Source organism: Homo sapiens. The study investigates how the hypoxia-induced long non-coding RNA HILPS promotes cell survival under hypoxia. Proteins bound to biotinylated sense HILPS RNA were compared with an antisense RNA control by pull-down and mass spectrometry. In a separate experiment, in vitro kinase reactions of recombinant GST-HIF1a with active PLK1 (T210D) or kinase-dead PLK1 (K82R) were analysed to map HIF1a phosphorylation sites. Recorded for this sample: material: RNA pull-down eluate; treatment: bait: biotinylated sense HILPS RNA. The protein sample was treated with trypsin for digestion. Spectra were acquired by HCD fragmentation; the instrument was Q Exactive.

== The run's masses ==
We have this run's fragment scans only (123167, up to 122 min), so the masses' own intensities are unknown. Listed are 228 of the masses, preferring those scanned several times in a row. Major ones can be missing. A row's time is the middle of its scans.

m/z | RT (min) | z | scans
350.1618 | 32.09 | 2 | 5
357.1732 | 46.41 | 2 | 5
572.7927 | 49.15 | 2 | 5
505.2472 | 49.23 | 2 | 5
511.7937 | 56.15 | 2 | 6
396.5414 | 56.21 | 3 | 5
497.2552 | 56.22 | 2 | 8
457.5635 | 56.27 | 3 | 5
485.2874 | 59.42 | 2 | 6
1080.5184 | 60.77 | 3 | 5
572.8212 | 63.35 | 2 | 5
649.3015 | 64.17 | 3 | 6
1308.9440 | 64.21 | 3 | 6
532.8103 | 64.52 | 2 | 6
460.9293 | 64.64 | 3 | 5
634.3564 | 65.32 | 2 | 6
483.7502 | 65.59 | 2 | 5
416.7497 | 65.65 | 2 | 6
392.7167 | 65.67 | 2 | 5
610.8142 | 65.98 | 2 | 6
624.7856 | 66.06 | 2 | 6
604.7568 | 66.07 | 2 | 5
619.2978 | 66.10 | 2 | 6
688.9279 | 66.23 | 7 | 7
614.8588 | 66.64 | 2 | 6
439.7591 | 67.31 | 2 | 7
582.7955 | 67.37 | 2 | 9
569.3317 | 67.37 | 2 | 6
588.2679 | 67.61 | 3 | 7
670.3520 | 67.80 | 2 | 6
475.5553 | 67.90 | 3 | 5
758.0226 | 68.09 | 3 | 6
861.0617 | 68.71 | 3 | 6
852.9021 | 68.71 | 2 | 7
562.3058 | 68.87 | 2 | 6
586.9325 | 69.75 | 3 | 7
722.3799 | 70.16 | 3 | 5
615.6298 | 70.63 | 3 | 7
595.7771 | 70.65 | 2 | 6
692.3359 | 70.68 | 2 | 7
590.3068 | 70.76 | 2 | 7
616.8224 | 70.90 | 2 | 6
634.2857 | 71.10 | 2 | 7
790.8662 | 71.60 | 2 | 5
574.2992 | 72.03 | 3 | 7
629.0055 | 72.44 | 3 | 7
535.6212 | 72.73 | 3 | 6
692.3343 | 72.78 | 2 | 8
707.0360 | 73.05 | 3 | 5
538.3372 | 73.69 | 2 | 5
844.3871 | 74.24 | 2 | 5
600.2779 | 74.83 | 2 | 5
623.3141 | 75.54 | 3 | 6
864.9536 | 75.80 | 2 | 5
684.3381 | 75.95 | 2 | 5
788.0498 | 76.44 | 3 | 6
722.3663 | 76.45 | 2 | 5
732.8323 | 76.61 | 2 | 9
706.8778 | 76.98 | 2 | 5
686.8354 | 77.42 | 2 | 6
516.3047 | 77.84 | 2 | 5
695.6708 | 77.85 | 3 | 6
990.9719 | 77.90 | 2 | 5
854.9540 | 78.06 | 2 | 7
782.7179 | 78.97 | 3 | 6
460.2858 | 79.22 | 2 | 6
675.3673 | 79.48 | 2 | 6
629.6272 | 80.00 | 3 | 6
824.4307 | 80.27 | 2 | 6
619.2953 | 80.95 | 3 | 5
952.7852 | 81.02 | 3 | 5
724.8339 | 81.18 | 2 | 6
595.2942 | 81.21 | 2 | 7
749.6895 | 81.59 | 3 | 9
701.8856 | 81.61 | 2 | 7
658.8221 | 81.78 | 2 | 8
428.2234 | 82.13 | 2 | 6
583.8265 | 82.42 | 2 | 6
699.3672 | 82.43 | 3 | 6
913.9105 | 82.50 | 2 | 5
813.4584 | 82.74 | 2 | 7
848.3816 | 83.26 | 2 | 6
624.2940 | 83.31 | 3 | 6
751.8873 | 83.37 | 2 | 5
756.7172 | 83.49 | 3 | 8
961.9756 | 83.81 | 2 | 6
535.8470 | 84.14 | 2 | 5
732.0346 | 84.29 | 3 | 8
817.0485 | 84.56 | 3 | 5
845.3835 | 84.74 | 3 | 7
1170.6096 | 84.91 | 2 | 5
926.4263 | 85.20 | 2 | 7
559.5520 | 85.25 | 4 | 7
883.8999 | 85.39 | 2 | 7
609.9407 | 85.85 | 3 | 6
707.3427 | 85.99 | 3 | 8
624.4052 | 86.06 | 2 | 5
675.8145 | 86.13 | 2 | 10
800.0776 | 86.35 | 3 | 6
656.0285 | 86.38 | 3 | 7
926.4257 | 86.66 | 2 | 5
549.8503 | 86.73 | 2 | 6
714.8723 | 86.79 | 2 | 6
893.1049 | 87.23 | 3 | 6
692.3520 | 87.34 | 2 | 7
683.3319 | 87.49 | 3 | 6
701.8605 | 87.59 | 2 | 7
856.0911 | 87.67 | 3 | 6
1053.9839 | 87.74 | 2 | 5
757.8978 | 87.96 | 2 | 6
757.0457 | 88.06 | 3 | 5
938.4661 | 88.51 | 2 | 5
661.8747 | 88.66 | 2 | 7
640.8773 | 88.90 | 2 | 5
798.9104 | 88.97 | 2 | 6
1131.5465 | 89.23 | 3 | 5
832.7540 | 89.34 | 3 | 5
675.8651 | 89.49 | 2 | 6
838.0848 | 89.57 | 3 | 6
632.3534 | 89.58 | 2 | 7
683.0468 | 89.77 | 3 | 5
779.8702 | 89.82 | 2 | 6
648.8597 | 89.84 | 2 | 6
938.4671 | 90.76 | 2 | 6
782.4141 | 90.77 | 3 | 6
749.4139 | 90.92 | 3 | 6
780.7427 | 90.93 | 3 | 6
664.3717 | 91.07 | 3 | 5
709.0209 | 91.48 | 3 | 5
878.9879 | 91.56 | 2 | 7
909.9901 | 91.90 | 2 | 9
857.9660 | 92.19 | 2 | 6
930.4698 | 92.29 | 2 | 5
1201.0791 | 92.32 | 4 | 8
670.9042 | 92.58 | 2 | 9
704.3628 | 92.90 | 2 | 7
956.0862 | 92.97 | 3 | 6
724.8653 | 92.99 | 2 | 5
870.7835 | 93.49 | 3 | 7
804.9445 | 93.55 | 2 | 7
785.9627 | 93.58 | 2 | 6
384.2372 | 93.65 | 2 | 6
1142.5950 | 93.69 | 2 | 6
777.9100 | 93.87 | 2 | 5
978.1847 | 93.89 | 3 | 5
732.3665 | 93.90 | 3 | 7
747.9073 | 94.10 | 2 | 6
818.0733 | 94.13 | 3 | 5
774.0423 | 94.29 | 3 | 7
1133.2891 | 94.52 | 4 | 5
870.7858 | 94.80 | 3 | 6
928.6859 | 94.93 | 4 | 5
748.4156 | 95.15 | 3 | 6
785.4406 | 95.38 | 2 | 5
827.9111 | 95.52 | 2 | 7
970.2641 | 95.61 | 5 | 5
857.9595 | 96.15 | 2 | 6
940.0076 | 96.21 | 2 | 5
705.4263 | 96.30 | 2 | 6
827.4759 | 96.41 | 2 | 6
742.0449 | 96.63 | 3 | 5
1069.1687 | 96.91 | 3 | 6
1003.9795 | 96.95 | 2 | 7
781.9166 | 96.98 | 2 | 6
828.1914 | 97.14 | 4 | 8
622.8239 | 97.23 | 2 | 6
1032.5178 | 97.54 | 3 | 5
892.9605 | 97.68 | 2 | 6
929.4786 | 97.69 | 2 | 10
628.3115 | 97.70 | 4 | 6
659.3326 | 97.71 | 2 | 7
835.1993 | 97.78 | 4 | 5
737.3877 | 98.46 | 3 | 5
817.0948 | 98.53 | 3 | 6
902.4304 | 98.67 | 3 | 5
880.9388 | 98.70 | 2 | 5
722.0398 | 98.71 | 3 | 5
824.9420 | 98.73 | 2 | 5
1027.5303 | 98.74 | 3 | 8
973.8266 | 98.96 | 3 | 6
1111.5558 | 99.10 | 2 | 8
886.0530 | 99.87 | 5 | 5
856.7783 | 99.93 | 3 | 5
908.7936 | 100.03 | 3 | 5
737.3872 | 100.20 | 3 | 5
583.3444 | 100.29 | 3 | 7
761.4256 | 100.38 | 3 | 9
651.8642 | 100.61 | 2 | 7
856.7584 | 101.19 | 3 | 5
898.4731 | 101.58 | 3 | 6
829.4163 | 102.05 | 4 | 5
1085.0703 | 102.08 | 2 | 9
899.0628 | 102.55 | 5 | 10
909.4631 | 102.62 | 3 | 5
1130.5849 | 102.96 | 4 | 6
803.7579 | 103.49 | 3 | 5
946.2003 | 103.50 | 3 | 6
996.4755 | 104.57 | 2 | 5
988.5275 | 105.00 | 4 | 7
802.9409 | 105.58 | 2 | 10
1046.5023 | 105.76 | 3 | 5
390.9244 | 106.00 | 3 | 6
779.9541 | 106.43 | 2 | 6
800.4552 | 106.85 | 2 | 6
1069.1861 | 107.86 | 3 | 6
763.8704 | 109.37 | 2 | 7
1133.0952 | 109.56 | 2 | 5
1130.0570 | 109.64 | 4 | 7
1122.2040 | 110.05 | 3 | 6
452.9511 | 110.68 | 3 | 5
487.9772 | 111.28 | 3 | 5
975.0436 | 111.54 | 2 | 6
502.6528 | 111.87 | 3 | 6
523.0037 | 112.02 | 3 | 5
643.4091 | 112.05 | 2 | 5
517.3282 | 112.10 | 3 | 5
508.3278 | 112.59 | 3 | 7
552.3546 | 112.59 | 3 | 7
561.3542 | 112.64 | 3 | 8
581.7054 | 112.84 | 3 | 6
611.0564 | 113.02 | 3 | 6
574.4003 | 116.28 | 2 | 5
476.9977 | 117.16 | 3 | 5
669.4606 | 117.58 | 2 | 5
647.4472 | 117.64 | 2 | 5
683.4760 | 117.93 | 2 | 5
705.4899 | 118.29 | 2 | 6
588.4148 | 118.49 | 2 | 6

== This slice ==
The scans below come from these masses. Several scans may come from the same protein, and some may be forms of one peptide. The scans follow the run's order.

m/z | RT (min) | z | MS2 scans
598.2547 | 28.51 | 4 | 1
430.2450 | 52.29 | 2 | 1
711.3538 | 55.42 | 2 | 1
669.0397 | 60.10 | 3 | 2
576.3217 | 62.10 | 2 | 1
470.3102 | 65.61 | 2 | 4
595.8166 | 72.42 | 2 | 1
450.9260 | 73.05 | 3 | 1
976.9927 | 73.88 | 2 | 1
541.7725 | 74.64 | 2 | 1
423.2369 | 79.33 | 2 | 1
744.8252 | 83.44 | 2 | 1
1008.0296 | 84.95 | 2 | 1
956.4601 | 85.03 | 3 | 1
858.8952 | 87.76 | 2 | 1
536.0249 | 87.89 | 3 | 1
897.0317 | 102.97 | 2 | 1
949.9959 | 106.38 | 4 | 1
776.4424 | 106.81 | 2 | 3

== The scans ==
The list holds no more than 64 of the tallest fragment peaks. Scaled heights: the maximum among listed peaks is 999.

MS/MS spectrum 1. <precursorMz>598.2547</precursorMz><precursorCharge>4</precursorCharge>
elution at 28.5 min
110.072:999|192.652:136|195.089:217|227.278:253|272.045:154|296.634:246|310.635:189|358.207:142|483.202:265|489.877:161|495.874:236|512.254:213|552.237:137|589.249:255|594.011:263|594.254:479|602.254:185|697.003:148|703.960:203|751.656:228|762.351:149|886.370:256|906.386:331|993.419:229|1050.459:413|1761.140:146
Peptide matches:
1. HGSGSGHSSSHGQHGSGSSYSYSR, 90%
From: Hornerin (HRNR, Q86YZ3), a common contaminant
Fragment annotation: 110.072 [Imm-H] | 195.089 [b2+] | 310.635 [b7++] | 483.202 [b6+] | 512.254 [y4+] | 594.011 [p-NH3++++] | 594.254 [y11++] | 602.254 [b13++] | 751.656 [y23+++] | 762.351 [y6+] | 906.386 [y8+] | 993.419 [y9+] | 1050.459 [y10+]

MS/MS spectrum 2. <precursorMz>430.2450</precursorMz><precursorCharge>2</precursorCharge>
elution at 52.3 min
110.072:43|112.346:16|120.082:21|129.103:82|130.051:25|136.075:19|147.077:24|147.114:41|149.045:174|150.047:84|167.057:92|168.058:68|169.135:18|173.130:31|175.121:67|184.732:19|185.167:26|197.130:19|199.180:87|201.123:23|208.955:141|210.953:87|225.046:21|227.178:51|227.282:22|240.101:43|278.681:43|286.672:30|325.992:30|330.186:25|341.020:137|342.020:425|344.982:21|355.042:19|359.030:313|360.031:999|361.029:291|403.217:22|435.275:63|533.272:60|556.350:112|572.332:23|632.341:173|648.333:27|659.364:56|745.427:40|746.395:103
Peptide matches:
1. LSSHFIR, 90%
From: Zinc finger protein 771 (ZNF771, Q7L3S4)
Fragment annotation: 110.072 [Imm-H] | 120.082 [Imm-F] | 173.130 [a2+] | 175.121 [y1+] | 201.123 [b2+] | 286.672 [y4++] | 330.186 [y5++] | 435.275 [y3+] | 572.332 [y4+] | 659.364 [y5+] | 746.395 [y6+]

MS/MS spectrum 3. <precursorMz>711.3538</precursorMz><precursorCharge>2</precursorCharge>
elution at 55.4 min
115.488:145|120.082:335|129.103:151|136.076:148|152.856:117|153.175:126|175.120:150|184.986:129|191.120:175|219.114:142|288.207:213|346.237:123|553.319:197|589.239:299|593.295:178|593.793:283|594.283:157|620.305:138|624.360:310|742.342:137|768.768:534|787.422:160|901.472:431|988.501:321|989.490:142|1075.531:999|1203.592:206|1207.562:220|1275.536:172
Peptide matches:
1. FAQSSNYAQHLR, 99%
From: Zinc finger protein 771 (ZNF771, Q7L3S4)
Fragment annotation: 120.082 [Imm-F] | 136.076 [Imm-Y] | 175.120 [y1+] | 191.120 [a2+] | 219.114 [b2+] | 288.207 [y2+] | 553.319 [y4+] | 593.295 [y10-H2O++] | 593.793 [y10-NH3++] | 624.360 [y5+] | 787.422 [y6+] | 901.472 [y7+] | 988.501 [y8+] | 1075.531 [y9+] | 1203.592 [y10+]

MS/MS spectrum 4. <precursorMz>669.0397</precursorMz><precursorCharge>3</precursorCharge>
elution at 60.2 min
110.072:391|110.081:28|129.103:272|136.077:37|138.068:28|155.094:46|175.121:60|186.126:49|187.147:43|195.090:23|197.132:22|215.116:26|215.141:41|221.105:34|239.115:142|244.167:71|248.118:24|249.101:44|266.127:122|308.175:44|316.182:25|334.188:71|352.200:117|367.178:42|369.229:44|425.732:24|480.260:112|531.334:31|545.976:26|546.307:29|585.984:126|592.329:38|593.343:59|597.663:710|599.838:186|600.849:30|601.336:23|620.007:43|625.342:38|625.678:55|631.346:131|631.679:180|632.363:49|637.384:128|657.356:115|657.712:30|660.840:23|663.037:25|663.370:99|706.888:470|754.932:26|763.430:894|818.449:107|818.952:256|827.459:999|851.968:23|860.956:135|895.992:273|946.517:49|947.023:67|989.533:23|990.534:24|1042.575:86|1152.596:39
Peptide matches:
1. ITHQIVDRPGQQTSVIGR, 99%
From: Pescadillo homolog (PES1, O00541)
Fragment annotation: 110.072 [Imm-H] | 175.121 [y1+] | 187.147 [a2+] | 197.132 [b2-H2O+] | 215.116 [y2-NH3+] | 215.141 [b2+] | 221.105 [int TH-H2O] | 239.115 [int TH] | 266.127 [int HQ] | 308.175 [y6-NH3++] | 334.188 [b3-H2O+] | 352.200 [b3+] | 480.260 [b4+] | 531.334 [y5+] | 593.343 [b5+] | 597.663 [y16+++] | 599.838 [y11++] | 631.346 [y17+++] | 631.679 [y17+++ iso1] | 657.356 [y12++] | 663.037 [p-H2O+++] | 663.370 [p-NH3+++] | 706.888 [y13++] | 763.430 [y14++] | 818.449 [y15-H2O++] | 818.952 [y15-NH3++] | 827.459 [y15++] | 895.992 [y16++] | 946.517 [y17++] | 947.023 [y17++ iso1] | 1042.575 [y10+]

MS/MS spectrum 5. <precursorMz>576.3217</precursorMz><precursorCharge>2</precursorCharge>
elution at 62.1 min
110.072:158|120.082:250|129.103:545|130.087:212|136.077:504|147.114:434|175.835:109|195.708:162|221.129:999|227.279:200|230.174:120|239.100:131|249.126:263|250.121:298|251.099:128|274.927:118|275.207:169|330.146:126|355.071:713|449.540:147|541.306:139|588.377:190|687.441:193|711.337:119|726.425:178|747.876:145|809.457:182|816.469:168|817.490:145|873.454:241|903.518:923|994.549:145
Peptide matches:
1. TFSEVLAEKK, 99%
From: Zinc finger CCCH domain-containing protein 11A (ZC3H11A, O75152)
Fragment annotation: 120.082 [Imm-F] | 129.103 [y1-H2O+] | 130.087 [y1-NH3+] | 147.114 [y1+] | 221.129 [a2+] | 249.126 [b2+] | 275.207 [y2+] | 588.377 [y5+] | 687.441 [y6+] | 816.469 [y7+] | 903.518 [y8+]

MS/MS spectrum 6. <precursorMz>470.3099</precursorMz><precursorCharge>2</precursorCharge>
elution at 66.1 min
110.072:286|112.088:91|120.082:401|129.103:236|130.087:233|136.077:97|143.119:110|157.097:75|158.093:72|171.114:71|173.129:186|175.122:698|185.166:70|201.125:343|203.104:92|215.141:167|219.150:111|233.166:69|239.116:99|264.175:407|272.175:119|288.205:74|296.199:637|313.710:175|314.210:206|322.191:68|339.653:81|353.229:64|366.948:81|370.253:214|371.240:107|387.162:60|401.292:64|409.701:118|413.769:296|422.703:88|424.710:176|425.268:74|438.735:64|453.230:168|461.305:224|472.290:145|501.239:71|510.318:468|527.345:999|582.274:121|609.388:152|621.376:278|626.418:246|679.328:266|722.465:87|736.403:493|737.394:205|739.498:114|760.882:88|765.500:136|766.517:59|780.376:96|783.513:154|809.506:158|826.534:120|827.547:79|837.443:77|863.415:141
Peptide matches:
1. LSIVPVRR, 99%
From: Small ribosomal subunit protein uS5 (RPS2, P15880)
Fragment annotation: 112.088 [Imm-R-NH3] | 158.093 [y1-NH3+] | 173.129 [a2+] | 175.122 [y1+] | 201.125 [b2+] | 264.175 [y4++] | 296.199 [b3-H2O+] | 313.710 [y5++] | 314.210 [b3+] | 353.229 [int PVR] | 370.253 [y6++] | 413.769 [y7++] | 461.305 [p-H2O++] | 510.318 [y4-NH3+] | 527.345 [y4+] | 609.388 [y5-NH3+] | 626.418 [y5+] | 722.465 [y6-NH3+] | 739.498 [y6+] | 765.500 [b7+] | 809.506 [y7-NH3+] | 826.534 [y7+]
Probably co-isolated: LETHM[Oxidation]TPEMFR, charge 3, m/z 469.89; its peaks: 322.191 [y2+] | 453.230 [y3+] | 582.274 [y4+] | 679.328 [y5+] | 780.376 [y6+]

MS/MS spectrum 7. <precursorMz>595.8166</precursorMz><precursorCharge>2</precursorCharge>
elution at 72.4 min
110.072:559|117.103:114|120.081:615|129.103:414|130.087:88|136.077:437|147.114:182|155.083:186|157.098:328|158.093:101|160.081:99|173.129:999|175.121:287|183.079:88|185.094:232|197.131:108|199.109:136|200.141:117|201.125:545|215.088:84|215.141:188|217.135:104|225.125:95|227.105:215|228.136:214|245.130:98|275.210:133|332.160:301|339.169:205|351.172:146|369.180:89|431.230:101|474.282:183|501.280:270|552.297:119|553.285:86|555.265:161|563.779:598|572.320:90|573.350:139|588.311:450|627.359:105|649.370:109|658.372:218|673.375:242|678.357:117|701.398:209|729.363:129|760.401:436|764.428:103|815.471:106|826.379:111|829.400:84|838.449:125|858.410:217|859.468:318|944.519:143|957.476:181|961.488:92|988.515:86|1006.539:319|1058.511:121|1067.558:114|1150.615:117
Peptide matches:
1. SPFVSPWDKK, 99%
From: Putative ATP-dependent RNA helicase DHX57 (DHX57, Q6P158)
Fragment annotation: 120.081 [Imm-F] | 129.103 [y1-H2O+] | 130.087 [y1-NH3+] | 147.114 [y1+] | 157.098 [a2+] | 185.094 [b2+] | 275.210 [y2+] | 332.160 [b3+] | 431.230 [b4+] | 552.297 [y9++] | 673.375 [y5+] | 760.401 [y6+] | 859.468 [y7+] | 988.515 [y8-H2O+] | 1006.539 [y8+]

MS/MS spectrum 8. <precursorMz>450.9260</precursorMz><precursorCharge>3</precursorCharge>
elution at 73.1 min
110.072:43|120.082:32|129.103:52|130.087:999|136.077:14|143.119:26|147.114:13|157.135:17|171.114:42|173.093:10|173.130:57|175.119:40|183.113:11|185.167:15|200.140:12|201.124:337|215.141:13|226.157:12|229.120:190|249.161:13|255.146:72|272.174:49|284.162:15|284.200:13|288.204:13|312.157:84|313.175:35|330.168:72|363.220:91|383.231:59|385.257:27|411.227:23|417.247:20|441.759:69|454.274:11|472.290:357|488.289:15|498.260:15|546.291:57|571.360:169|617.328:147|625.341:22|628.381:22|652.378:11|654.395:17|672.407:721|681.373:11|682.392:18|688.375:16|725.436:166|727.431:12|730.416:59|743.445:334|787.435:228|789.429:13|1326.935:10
Peptide matches:
1. LGLM[Oxidation]PPPEPKVR as its M+1 isotope, 45%
2. other, 55%
From: U4/U6 small nuclear ribonucleoprotein Prp3 (PRPF3, O43395), if the peptide is right
Fragment annotation: 143.119 [a2+] | 171.114 [b2+] | 175.119 [y1+] | 284.200 [b3+] | 363.220 [y6++] | 385.257 [y3-NH3+] | 625.341 [b6+] | 628.381 [y5+] | 725.436 [y6+] | 787.435 [b8-CH4SO+]

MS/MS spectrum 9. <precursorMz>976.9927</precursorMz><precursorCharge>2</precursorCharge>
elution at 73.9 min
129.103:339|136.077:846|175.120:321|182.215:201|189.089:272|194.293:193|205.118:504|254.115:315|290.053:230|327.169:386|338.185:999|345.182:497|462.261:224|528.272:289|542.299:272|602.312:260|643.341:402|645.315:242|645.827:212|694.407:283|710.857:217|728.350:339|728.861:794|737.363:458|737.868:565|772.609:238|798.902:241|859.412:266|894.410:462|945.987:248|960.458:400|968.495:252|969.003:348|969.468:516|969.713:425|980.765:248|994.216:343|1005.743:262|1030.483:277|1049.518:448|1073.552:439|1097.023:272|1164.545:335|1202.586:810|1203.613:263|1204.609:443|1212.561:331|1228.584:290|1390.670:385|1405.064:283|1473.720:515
Peptide matches:
1. KENVATTDTLESTTVGTSV, 99%
From: Lysine--tRNA ligase (KARS1, Q15046)
Fragment annotation: 205.118 [y2+] | 345.182 [y4-H2O+] | 462.261 [y5+] | 528.272 [b10-H2O++] | 542.299 [b5+] | 643.341 [b6+] | 645.315 [b12++] | 737.363 [b14-H2O++] | 737.868 [b14-H2O++ iso1] | 859.412 [b8+] | 960.458 [b9+] | 1073.552 [b10+] | 1202.586 [b11+] | 1390.670 [b13+] | 1473.720 [b14-H2O+]

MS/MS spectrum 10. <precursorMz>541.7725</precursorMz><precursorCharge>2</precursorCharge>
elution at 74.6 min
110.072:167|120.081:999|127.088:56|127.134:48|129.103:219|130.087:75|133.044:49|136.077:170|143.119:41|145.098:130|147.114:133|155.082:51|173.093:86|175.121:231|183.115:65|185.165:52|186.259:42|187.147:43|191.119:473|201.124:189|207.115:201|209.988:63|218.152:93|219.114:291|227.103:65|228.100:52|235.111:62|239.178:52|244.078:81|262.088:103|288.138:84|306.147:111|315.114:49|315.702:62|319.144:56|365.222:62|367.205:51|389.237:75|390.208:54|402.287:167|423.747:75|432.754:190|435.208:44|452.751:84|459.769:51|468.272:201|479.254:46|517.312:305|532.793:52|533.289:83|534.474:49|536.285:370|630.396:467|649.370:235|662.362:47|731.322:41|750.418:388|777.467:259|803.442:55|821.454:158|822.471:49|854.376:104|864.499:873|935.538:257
Peptide matches:
1. C[Carbamidomethyl]TATLGNFAK, 99%
From: Small ribosomal subunit protein uS5 (RPS2, P15880)
Fragment annotation: 120.081 [Imm-F] | 129.103 [y1-H2O+] | 130.087 [y1-NH3+] | 133.044 [a1+] | 147.114 [y1+] | 201.124 [y2-NH3+] | 218.152 [y2+] | 244.078 [b2-H2O+] | 262.088 [b2+] | 315.114 [b3-H2O+] | 319.144 [int GNF] | 365.222 [y3+] | 367.205 [y7-NH3++] | 452.751 [y9-H2O++] | 536.285 [y5+] | 649.370 [y6+] | 750.418 [y7+] | 803.442 [y8-H2O+] | 821.454 [y8+]

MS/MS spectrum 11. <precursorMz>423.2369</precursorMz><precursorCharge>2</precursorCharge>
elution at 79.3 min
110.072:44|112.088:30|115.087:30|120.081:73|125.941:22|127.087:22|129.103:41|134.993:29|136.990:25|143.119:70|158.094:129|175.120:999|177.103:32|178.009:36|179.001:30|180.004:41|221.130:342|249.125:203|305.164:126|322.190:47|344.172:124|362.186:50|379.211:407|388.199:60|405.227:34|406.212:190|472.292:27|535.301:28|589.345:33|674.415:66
Peptide matches:
1. AGQIPGFR, 25%
2. other, 75%
From: Extracellular calcium-sensing receptor (CASR, P41180), if the peptide is right
Fragment annotation: 112.088 [Imm-R-NH3] | 120.081 [Imm-F] | 158.094 [y1-NH3+] | 175.120 [y1+] | 305.164 [y2-NH3+] | 322.190 [y2+] | 362.186 [y3-NH3+] | 379.211 [y3+] | 589.345 [y5+]

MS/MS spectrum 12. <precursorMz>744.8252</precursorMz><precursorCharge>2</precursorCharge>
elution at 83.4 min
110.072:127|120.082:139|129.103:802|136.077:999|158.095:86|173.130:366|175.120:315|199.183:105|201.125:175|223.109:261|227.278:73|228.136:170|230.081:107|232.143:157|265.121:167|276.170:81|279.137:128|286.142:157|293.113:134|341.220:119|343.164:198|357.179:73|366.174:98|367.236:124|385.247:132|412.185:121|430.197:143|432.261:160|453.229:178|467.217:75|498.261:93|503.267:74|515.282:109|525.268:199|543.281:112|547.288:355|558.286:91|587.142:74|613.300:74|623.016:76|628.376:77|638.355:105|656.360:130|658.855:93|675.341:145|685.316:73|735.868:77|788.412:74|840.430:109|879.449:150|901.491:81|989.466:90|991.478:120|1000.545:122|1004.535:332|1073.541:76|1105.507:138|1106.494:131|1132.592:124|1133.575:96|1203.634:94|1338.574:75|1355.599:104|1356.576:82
Peptide matches: not identified

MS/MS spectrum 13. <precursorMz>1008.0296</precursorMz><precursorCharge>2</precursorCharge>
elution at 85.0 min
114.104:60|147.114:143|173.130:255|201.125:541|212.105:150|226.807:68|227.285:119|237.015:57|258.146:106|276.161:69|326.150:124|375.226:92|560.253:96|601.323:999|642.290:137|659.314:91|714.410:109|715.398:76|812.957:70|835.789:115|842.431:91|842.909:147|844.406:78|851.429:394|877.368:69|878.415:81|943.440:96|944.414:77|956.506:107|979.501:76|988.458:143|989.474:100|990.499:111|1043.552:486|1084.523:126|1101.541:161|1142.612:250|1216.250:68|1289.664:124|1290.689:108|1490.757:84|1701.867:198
Peptide matches:
1. TVIPNNSFVSNQIPEVEK, 99%
From: Putative ATP-dependent RNA helicase DHX57 (DHX57, Q6P158)
Fragment annotation: 147.114 [y1+] | 173.130 [a2+] | 201.125 [b2+] | 212.105 [int PN] | 258.146 [y2-H2O+] | 276.161 [y2+] | 326.150 [int PNN] | 375.226 [y3+] | 560.253 [int PNNSF] | 601.323 [y5+] | 714.410 [y6+] | 842.431 [y15-H2O++] | 842.909 [y15-NH3++] | 851.429 [y15++] | 956.506 [y8+] | 1043.552 [y9+] | 1142.612 [y10+] | 1490.757 [y13+] | 1701.867 [y15+]

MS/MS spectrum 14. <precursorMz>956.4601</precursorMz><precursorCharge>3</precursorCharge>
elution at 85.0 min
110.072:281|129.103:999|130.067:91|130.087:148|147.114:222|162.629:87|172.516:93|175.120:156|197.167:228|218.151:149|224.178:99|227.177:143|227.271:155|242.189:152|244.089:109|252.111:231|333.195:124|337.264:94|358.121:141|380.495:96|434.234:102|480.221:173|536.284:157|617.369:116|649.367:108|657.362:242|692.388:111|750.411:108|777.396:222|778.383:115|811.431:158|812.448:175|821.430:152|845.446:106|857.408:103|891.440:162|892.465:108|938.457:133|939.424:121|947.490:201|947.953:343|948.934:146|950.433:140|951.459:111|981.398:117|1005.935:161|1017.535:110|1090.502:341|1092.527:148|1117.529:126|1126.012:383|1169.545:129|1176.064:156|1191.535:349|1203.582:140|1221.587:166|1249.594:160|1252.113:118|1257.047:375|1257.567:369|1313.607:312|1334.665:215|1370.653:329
Against scan 10, the neutral mass is about 1784.83 Da heavier. The peaks in common include that scan's y1+, y2+, y5+, y6+ and y7+.
Peptide matches:
1. KLLMM[Oxidation]AGIDDCYTSARGCTATLGNFAK, 85%
2. KLLM[Oxidation]MAGIDDCYTSARGCTATLGNFAK, 5%
The peaks do not settle the modification site.
From: Small ribosomal subunit protein uS5 (RPS2, P15880)
Fragment annotation, assuming the first: 129.103 [y1-H2O+] | 130.087 [y1-NH3+] | 147.114 [y1+] | 218.151 [y2+] | 224.178 [b2-H2O+] | 242.189 [b2+] | 337.264 [b3-H2O+] | 536.284 [y5+] | 649.367 [y6+] | 750.411 [y7+] | 1191.535 [y23++] | 1221.587 [y12-NH3+] | 1257.047 [y24++] | 1313.607 [y25++]

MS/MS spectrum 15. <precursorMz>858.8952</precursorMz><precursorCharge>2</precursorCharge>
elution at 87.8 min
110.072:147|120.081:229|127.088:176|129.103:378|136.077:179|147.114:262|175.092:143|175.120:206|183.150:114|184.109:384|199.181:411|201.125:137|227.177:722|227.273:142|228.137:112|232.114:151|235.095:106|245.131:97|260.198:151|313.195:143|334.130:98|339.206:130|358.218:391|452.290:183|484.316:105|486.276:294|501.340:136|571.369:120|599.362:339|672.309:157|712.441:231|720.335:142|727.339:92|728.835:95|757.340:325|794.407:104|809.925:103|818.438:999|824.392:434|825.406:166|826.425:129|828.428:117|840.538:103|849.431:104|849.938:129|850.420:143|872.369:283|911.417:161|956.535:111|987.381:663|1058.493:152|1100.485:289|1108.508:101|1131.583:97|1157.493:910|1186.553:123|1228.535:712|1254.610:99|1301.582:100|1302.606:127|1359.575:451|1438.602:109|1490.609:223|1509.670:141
Peptide matches:
1. LLMMAGIDDC[Carbamidomethyl]YTSAR, 99%
From: Small ribosomal subunit protein uS5 (RPS2, P15880)
Fragment annotation: 136.077 [Imm-Y] | 175.120 [y1+] | 199.181 [a2+] | 227.177 [b2+] | 334.130 [int MMA] | 358.218 [b3+] | 757.340 [y6+] | 872.369 [y7+] | 987.381 [y8+] | 1100.485 [y9+] | 1157.493 [y10+] | 1228.535 [y11+] | 1359.575 [y12+] | 1490.609 [y13+]

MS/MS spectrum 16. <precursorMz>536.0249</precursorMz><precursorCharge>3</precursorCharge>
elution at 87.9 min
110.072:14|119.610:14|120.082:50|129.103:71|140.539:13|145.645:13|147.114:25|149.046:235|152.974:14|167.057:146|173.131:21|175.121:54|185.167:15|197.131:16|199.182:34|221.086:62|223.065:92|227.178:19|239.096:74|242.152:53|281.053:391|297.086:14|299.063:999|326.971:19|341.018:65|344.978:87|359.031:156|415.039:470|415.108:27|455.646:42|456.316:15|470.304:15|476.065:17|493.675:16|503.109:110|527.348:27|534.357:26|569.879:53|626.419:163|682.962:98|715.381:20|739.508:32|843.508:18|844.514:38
Relative to scan 6, the neutral mass is about 666.45 Da heavier. The peaks in common include that scan's y1+, y4+, y5+ and y6+.
Peptide matches:
1. GAIILAKLSIVPVRR, 90%
From: Small ribosomal subunit protein uS5 (RPS2, P15880)
Fragment annotation: 175.121 [y1+] | 242.152 [b3+] | 455.646 [y12+++] | 470.304 [y8++] | 527.348 [y4+] | 534.357 [y9++] | 569.879 [y10++] | 626.419 [y5+] | 682.962 [y12++] | 739.508 [y6+]

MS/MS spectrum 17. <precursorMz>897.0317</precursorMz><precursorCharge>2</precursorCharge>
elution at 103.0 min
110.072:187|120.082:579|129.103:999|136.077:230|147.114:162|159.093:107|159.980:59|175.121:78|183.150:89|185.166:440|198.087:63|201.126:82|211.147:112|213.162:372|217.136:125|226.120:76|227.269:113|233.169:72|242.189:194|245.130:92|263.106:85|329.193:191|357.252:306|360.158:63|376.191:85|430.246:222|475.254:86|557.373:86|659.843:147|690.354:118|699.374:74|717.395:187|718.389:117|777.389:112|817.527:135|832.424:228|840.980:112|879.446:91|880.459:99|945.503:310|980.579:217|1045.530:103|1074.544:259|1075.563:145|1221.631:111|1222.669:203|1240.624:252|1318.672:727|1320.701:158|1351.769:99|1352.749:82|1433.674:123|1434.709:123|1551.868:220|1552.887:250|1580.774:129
Peptide matches:
1. IKSLEEIYLFSLPIK, 99%
From: Small ribosomal subunit protein uS5 (RPS2, P15880)
Fragment annotation: 120.082 [Imm-F] | 129.103 [y1-H2O+] | 136.077 [Imm-Y] | 147.114 [y1+] | 242.189 [b2+] | 357.252 [y3+] | 557.373 [y5+] | 817.527 [y7+] | 980.579 [y8+] | 1351.769 [y11+] | 1551.868 [y13+]
Probably co-isolated: VLFDPFELDTSVTPGR, charge 2, m/z 896.97; its peaks: 175.121 [y1+] | 213.162 [b2+] | 430.246 [y4+] | 717.395 [y7+] | 832.424 [y8+] | 1221.631 [y11+] | 1318.672 [y12+] | 1580.774 [y14+]

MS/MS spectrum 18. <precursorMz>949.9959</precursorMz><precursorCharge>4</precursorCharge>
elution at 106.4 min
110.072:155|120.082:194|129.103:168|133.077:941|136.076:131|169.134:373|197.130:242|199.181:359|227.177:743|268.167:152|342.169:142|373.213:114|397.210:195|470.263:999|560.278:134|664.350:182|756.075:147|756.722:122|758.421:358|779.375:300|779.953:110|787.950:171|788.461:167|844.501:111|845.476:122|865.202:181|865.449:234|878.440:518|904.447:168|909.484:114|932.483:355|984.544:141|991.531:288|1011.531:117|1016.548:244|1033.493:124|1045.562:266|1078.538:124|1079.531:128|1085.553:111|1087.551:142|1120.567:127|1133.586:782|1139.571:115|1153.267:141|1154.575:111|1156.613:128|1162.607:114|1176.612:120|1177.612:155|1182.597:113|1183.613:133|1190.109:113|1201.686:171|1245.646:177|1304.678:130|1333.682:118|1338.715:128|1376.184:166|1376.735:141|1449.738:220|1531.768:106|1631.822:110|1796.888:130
Peptide matches:
1. LLLPVAEYFSGVQ[Deamidated]LPPHLSPFVTEKEGDYVPPEK, 65%
2. LLLPVAEYFSGVQLPPHLSPFVTEKEGDYVPPEK as its M+1 isotope, 15%
3. other, 20%
Deamidation and a 13C precursor both add about 1 Da.
From: Pescadillo homolog (PES1, O00541)
Fragment annotation, assuming the first: 110.072 [Imm-H] | 120.082 [Imm-F] | 129.103 [y1-H2O+] | 136.076 [Imm-Y] | 199.181 [a2+] | 227.177 [b2+] | 268.167 [int PVA] | 373.213 [y3+] | 397.210 [int PVAE] | 470.263 [y4+] | 560.278 [int PVAEY] | 904.447 [y8+] | 1033.493 [y9+] | 1133.586 [y20++] | 1153.267 [y31+++] | 1190.109 [y21++] | 1245.646 [b23-NH3++] | 1376.184 [y25++] | 1449.738 [y26++]

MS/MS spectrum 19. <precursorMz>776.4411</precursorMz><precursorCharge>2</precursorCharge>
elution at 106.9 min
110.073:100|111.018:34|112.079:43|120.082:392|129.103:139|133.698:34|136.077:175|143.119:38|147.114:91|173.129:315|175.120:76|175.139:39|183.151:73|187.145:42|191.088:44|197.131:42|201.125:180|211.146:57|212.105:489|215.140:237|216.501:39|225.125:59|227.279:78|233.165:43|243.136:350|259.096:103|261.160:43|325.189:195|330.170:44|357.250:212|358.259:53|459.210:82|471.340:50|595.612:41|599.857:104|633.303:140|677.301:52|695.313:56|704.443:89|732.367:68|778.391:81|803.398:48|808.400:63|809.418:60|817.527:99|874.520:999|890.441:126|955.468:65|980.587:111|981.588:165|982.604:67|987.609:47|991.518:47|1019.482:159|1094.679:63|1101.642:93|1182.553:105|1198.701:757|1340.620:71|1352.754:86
Relative to scan 17, the neutral mass is about 241.18 Da lighter. Recurring here: scan 17's y1+, y3+, y7+ and y8+.
Peptide matches:
1. SLEEIYLFSLPIK, 99%
From: Small ribosomal subunit protein uS5 (RPS2, P15880)
Fragment annotation: 120.082 [Imm-F] | 129.103 [y1-H2O+] | 136.077 [Imm-Y] | 147.114 [y1+] | 173.129 [a2+] | 201.125 [b2+] | 330.170 [b3+] | 357.250 [y3+] | 459.210 [b4+] | 704.443 [y6+] | 817.527 [y7+] | 980.587 [y8+]

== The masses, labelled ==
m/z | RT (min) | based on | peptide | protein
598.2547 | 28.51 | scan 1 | HGSGSGHSSSHGQHGSGSSYSYSR | HRNR, a contaminant
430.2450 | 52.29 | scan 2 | LSSHFIR | ZNF771
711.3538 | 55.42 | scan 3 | FAQSSNYAQHLR | ZNF771
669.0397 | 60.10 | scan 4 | ITHQIVDRPGQQTSVIGR | PES1
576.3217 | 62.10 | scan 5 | TFSEVLAEKK | ZC3H11A
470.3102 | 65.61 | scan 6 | LSIVPVRR | RPS2
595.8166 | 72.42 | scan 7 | SPFVSPWDKK | DHX57
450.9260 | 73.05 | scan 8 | LGLM[Oxidation]PPPEPKVR as its M+1 isotope (only a guess) | PRPF3, if the peptide is right
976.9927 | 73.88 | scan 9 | KENVATTDTLESTTVGTSV | KARS1
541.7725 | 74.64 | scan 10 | C[Carbamidomethyl]TATLGNFAK | RPS2
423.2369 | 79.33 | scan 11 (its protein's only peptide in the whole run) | AGQIPGFR (only a guess) | CASR, if the peptide is right (rests on one peptide)
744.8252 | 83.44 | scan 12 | unassigned | -
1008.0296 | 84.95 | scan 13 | TVIPNNSFVSNQIPEVEK | DHX57
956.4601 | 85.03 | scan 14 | KLLMM[Oxidation]AGIDDCYTSARGCTATLGNFAK (site uncertain) | RPS2
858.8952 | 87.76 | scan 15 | LLMMAGIDDC[Carbamidomethyl]YTSAR | RPS2
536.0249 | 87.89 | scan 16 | GAIILAKLSIVPVRR | RPS2
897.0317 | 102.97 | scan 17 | IKSLEEIYLFSLPIK | RPS2
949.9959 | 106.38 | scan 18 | LLLPVAEYFSGVQ[Deamidated]LPPHLSPFVTEKEGDYVPPEK (uncertain) | PES1
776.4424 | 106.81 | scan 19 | SLEEIYLFSLPIK | RPS2

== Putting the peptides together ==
- Scans 2 and 3: 2 peptides of Zinc finger protein 771 (ZNF771, Q7L3S4). These scans cover residues 156-167 and 270-276 of its 317 residues.
- Scans 4 and 18: 2 peptides of Pescadillo homolog (PES1, O00541). These scans cover residues 373-390 and 406-439 of its 588 residues.
- Scans 6, 10, 14, 15, 16, 17 and 19: 7 peptides of Small ribosomal subunit protein uS5 (RPS2, P15880). These scans cover residues 75-89, 153-167 and 212-238 of its 293 residues.
- Scans 7 and 13: 2 peptides of Putative ATP-dependent RNA helicase DHX57 (DHX57, Q6P158). These scans cover residues 456-473 and 1095-1104 of its 1386 residues.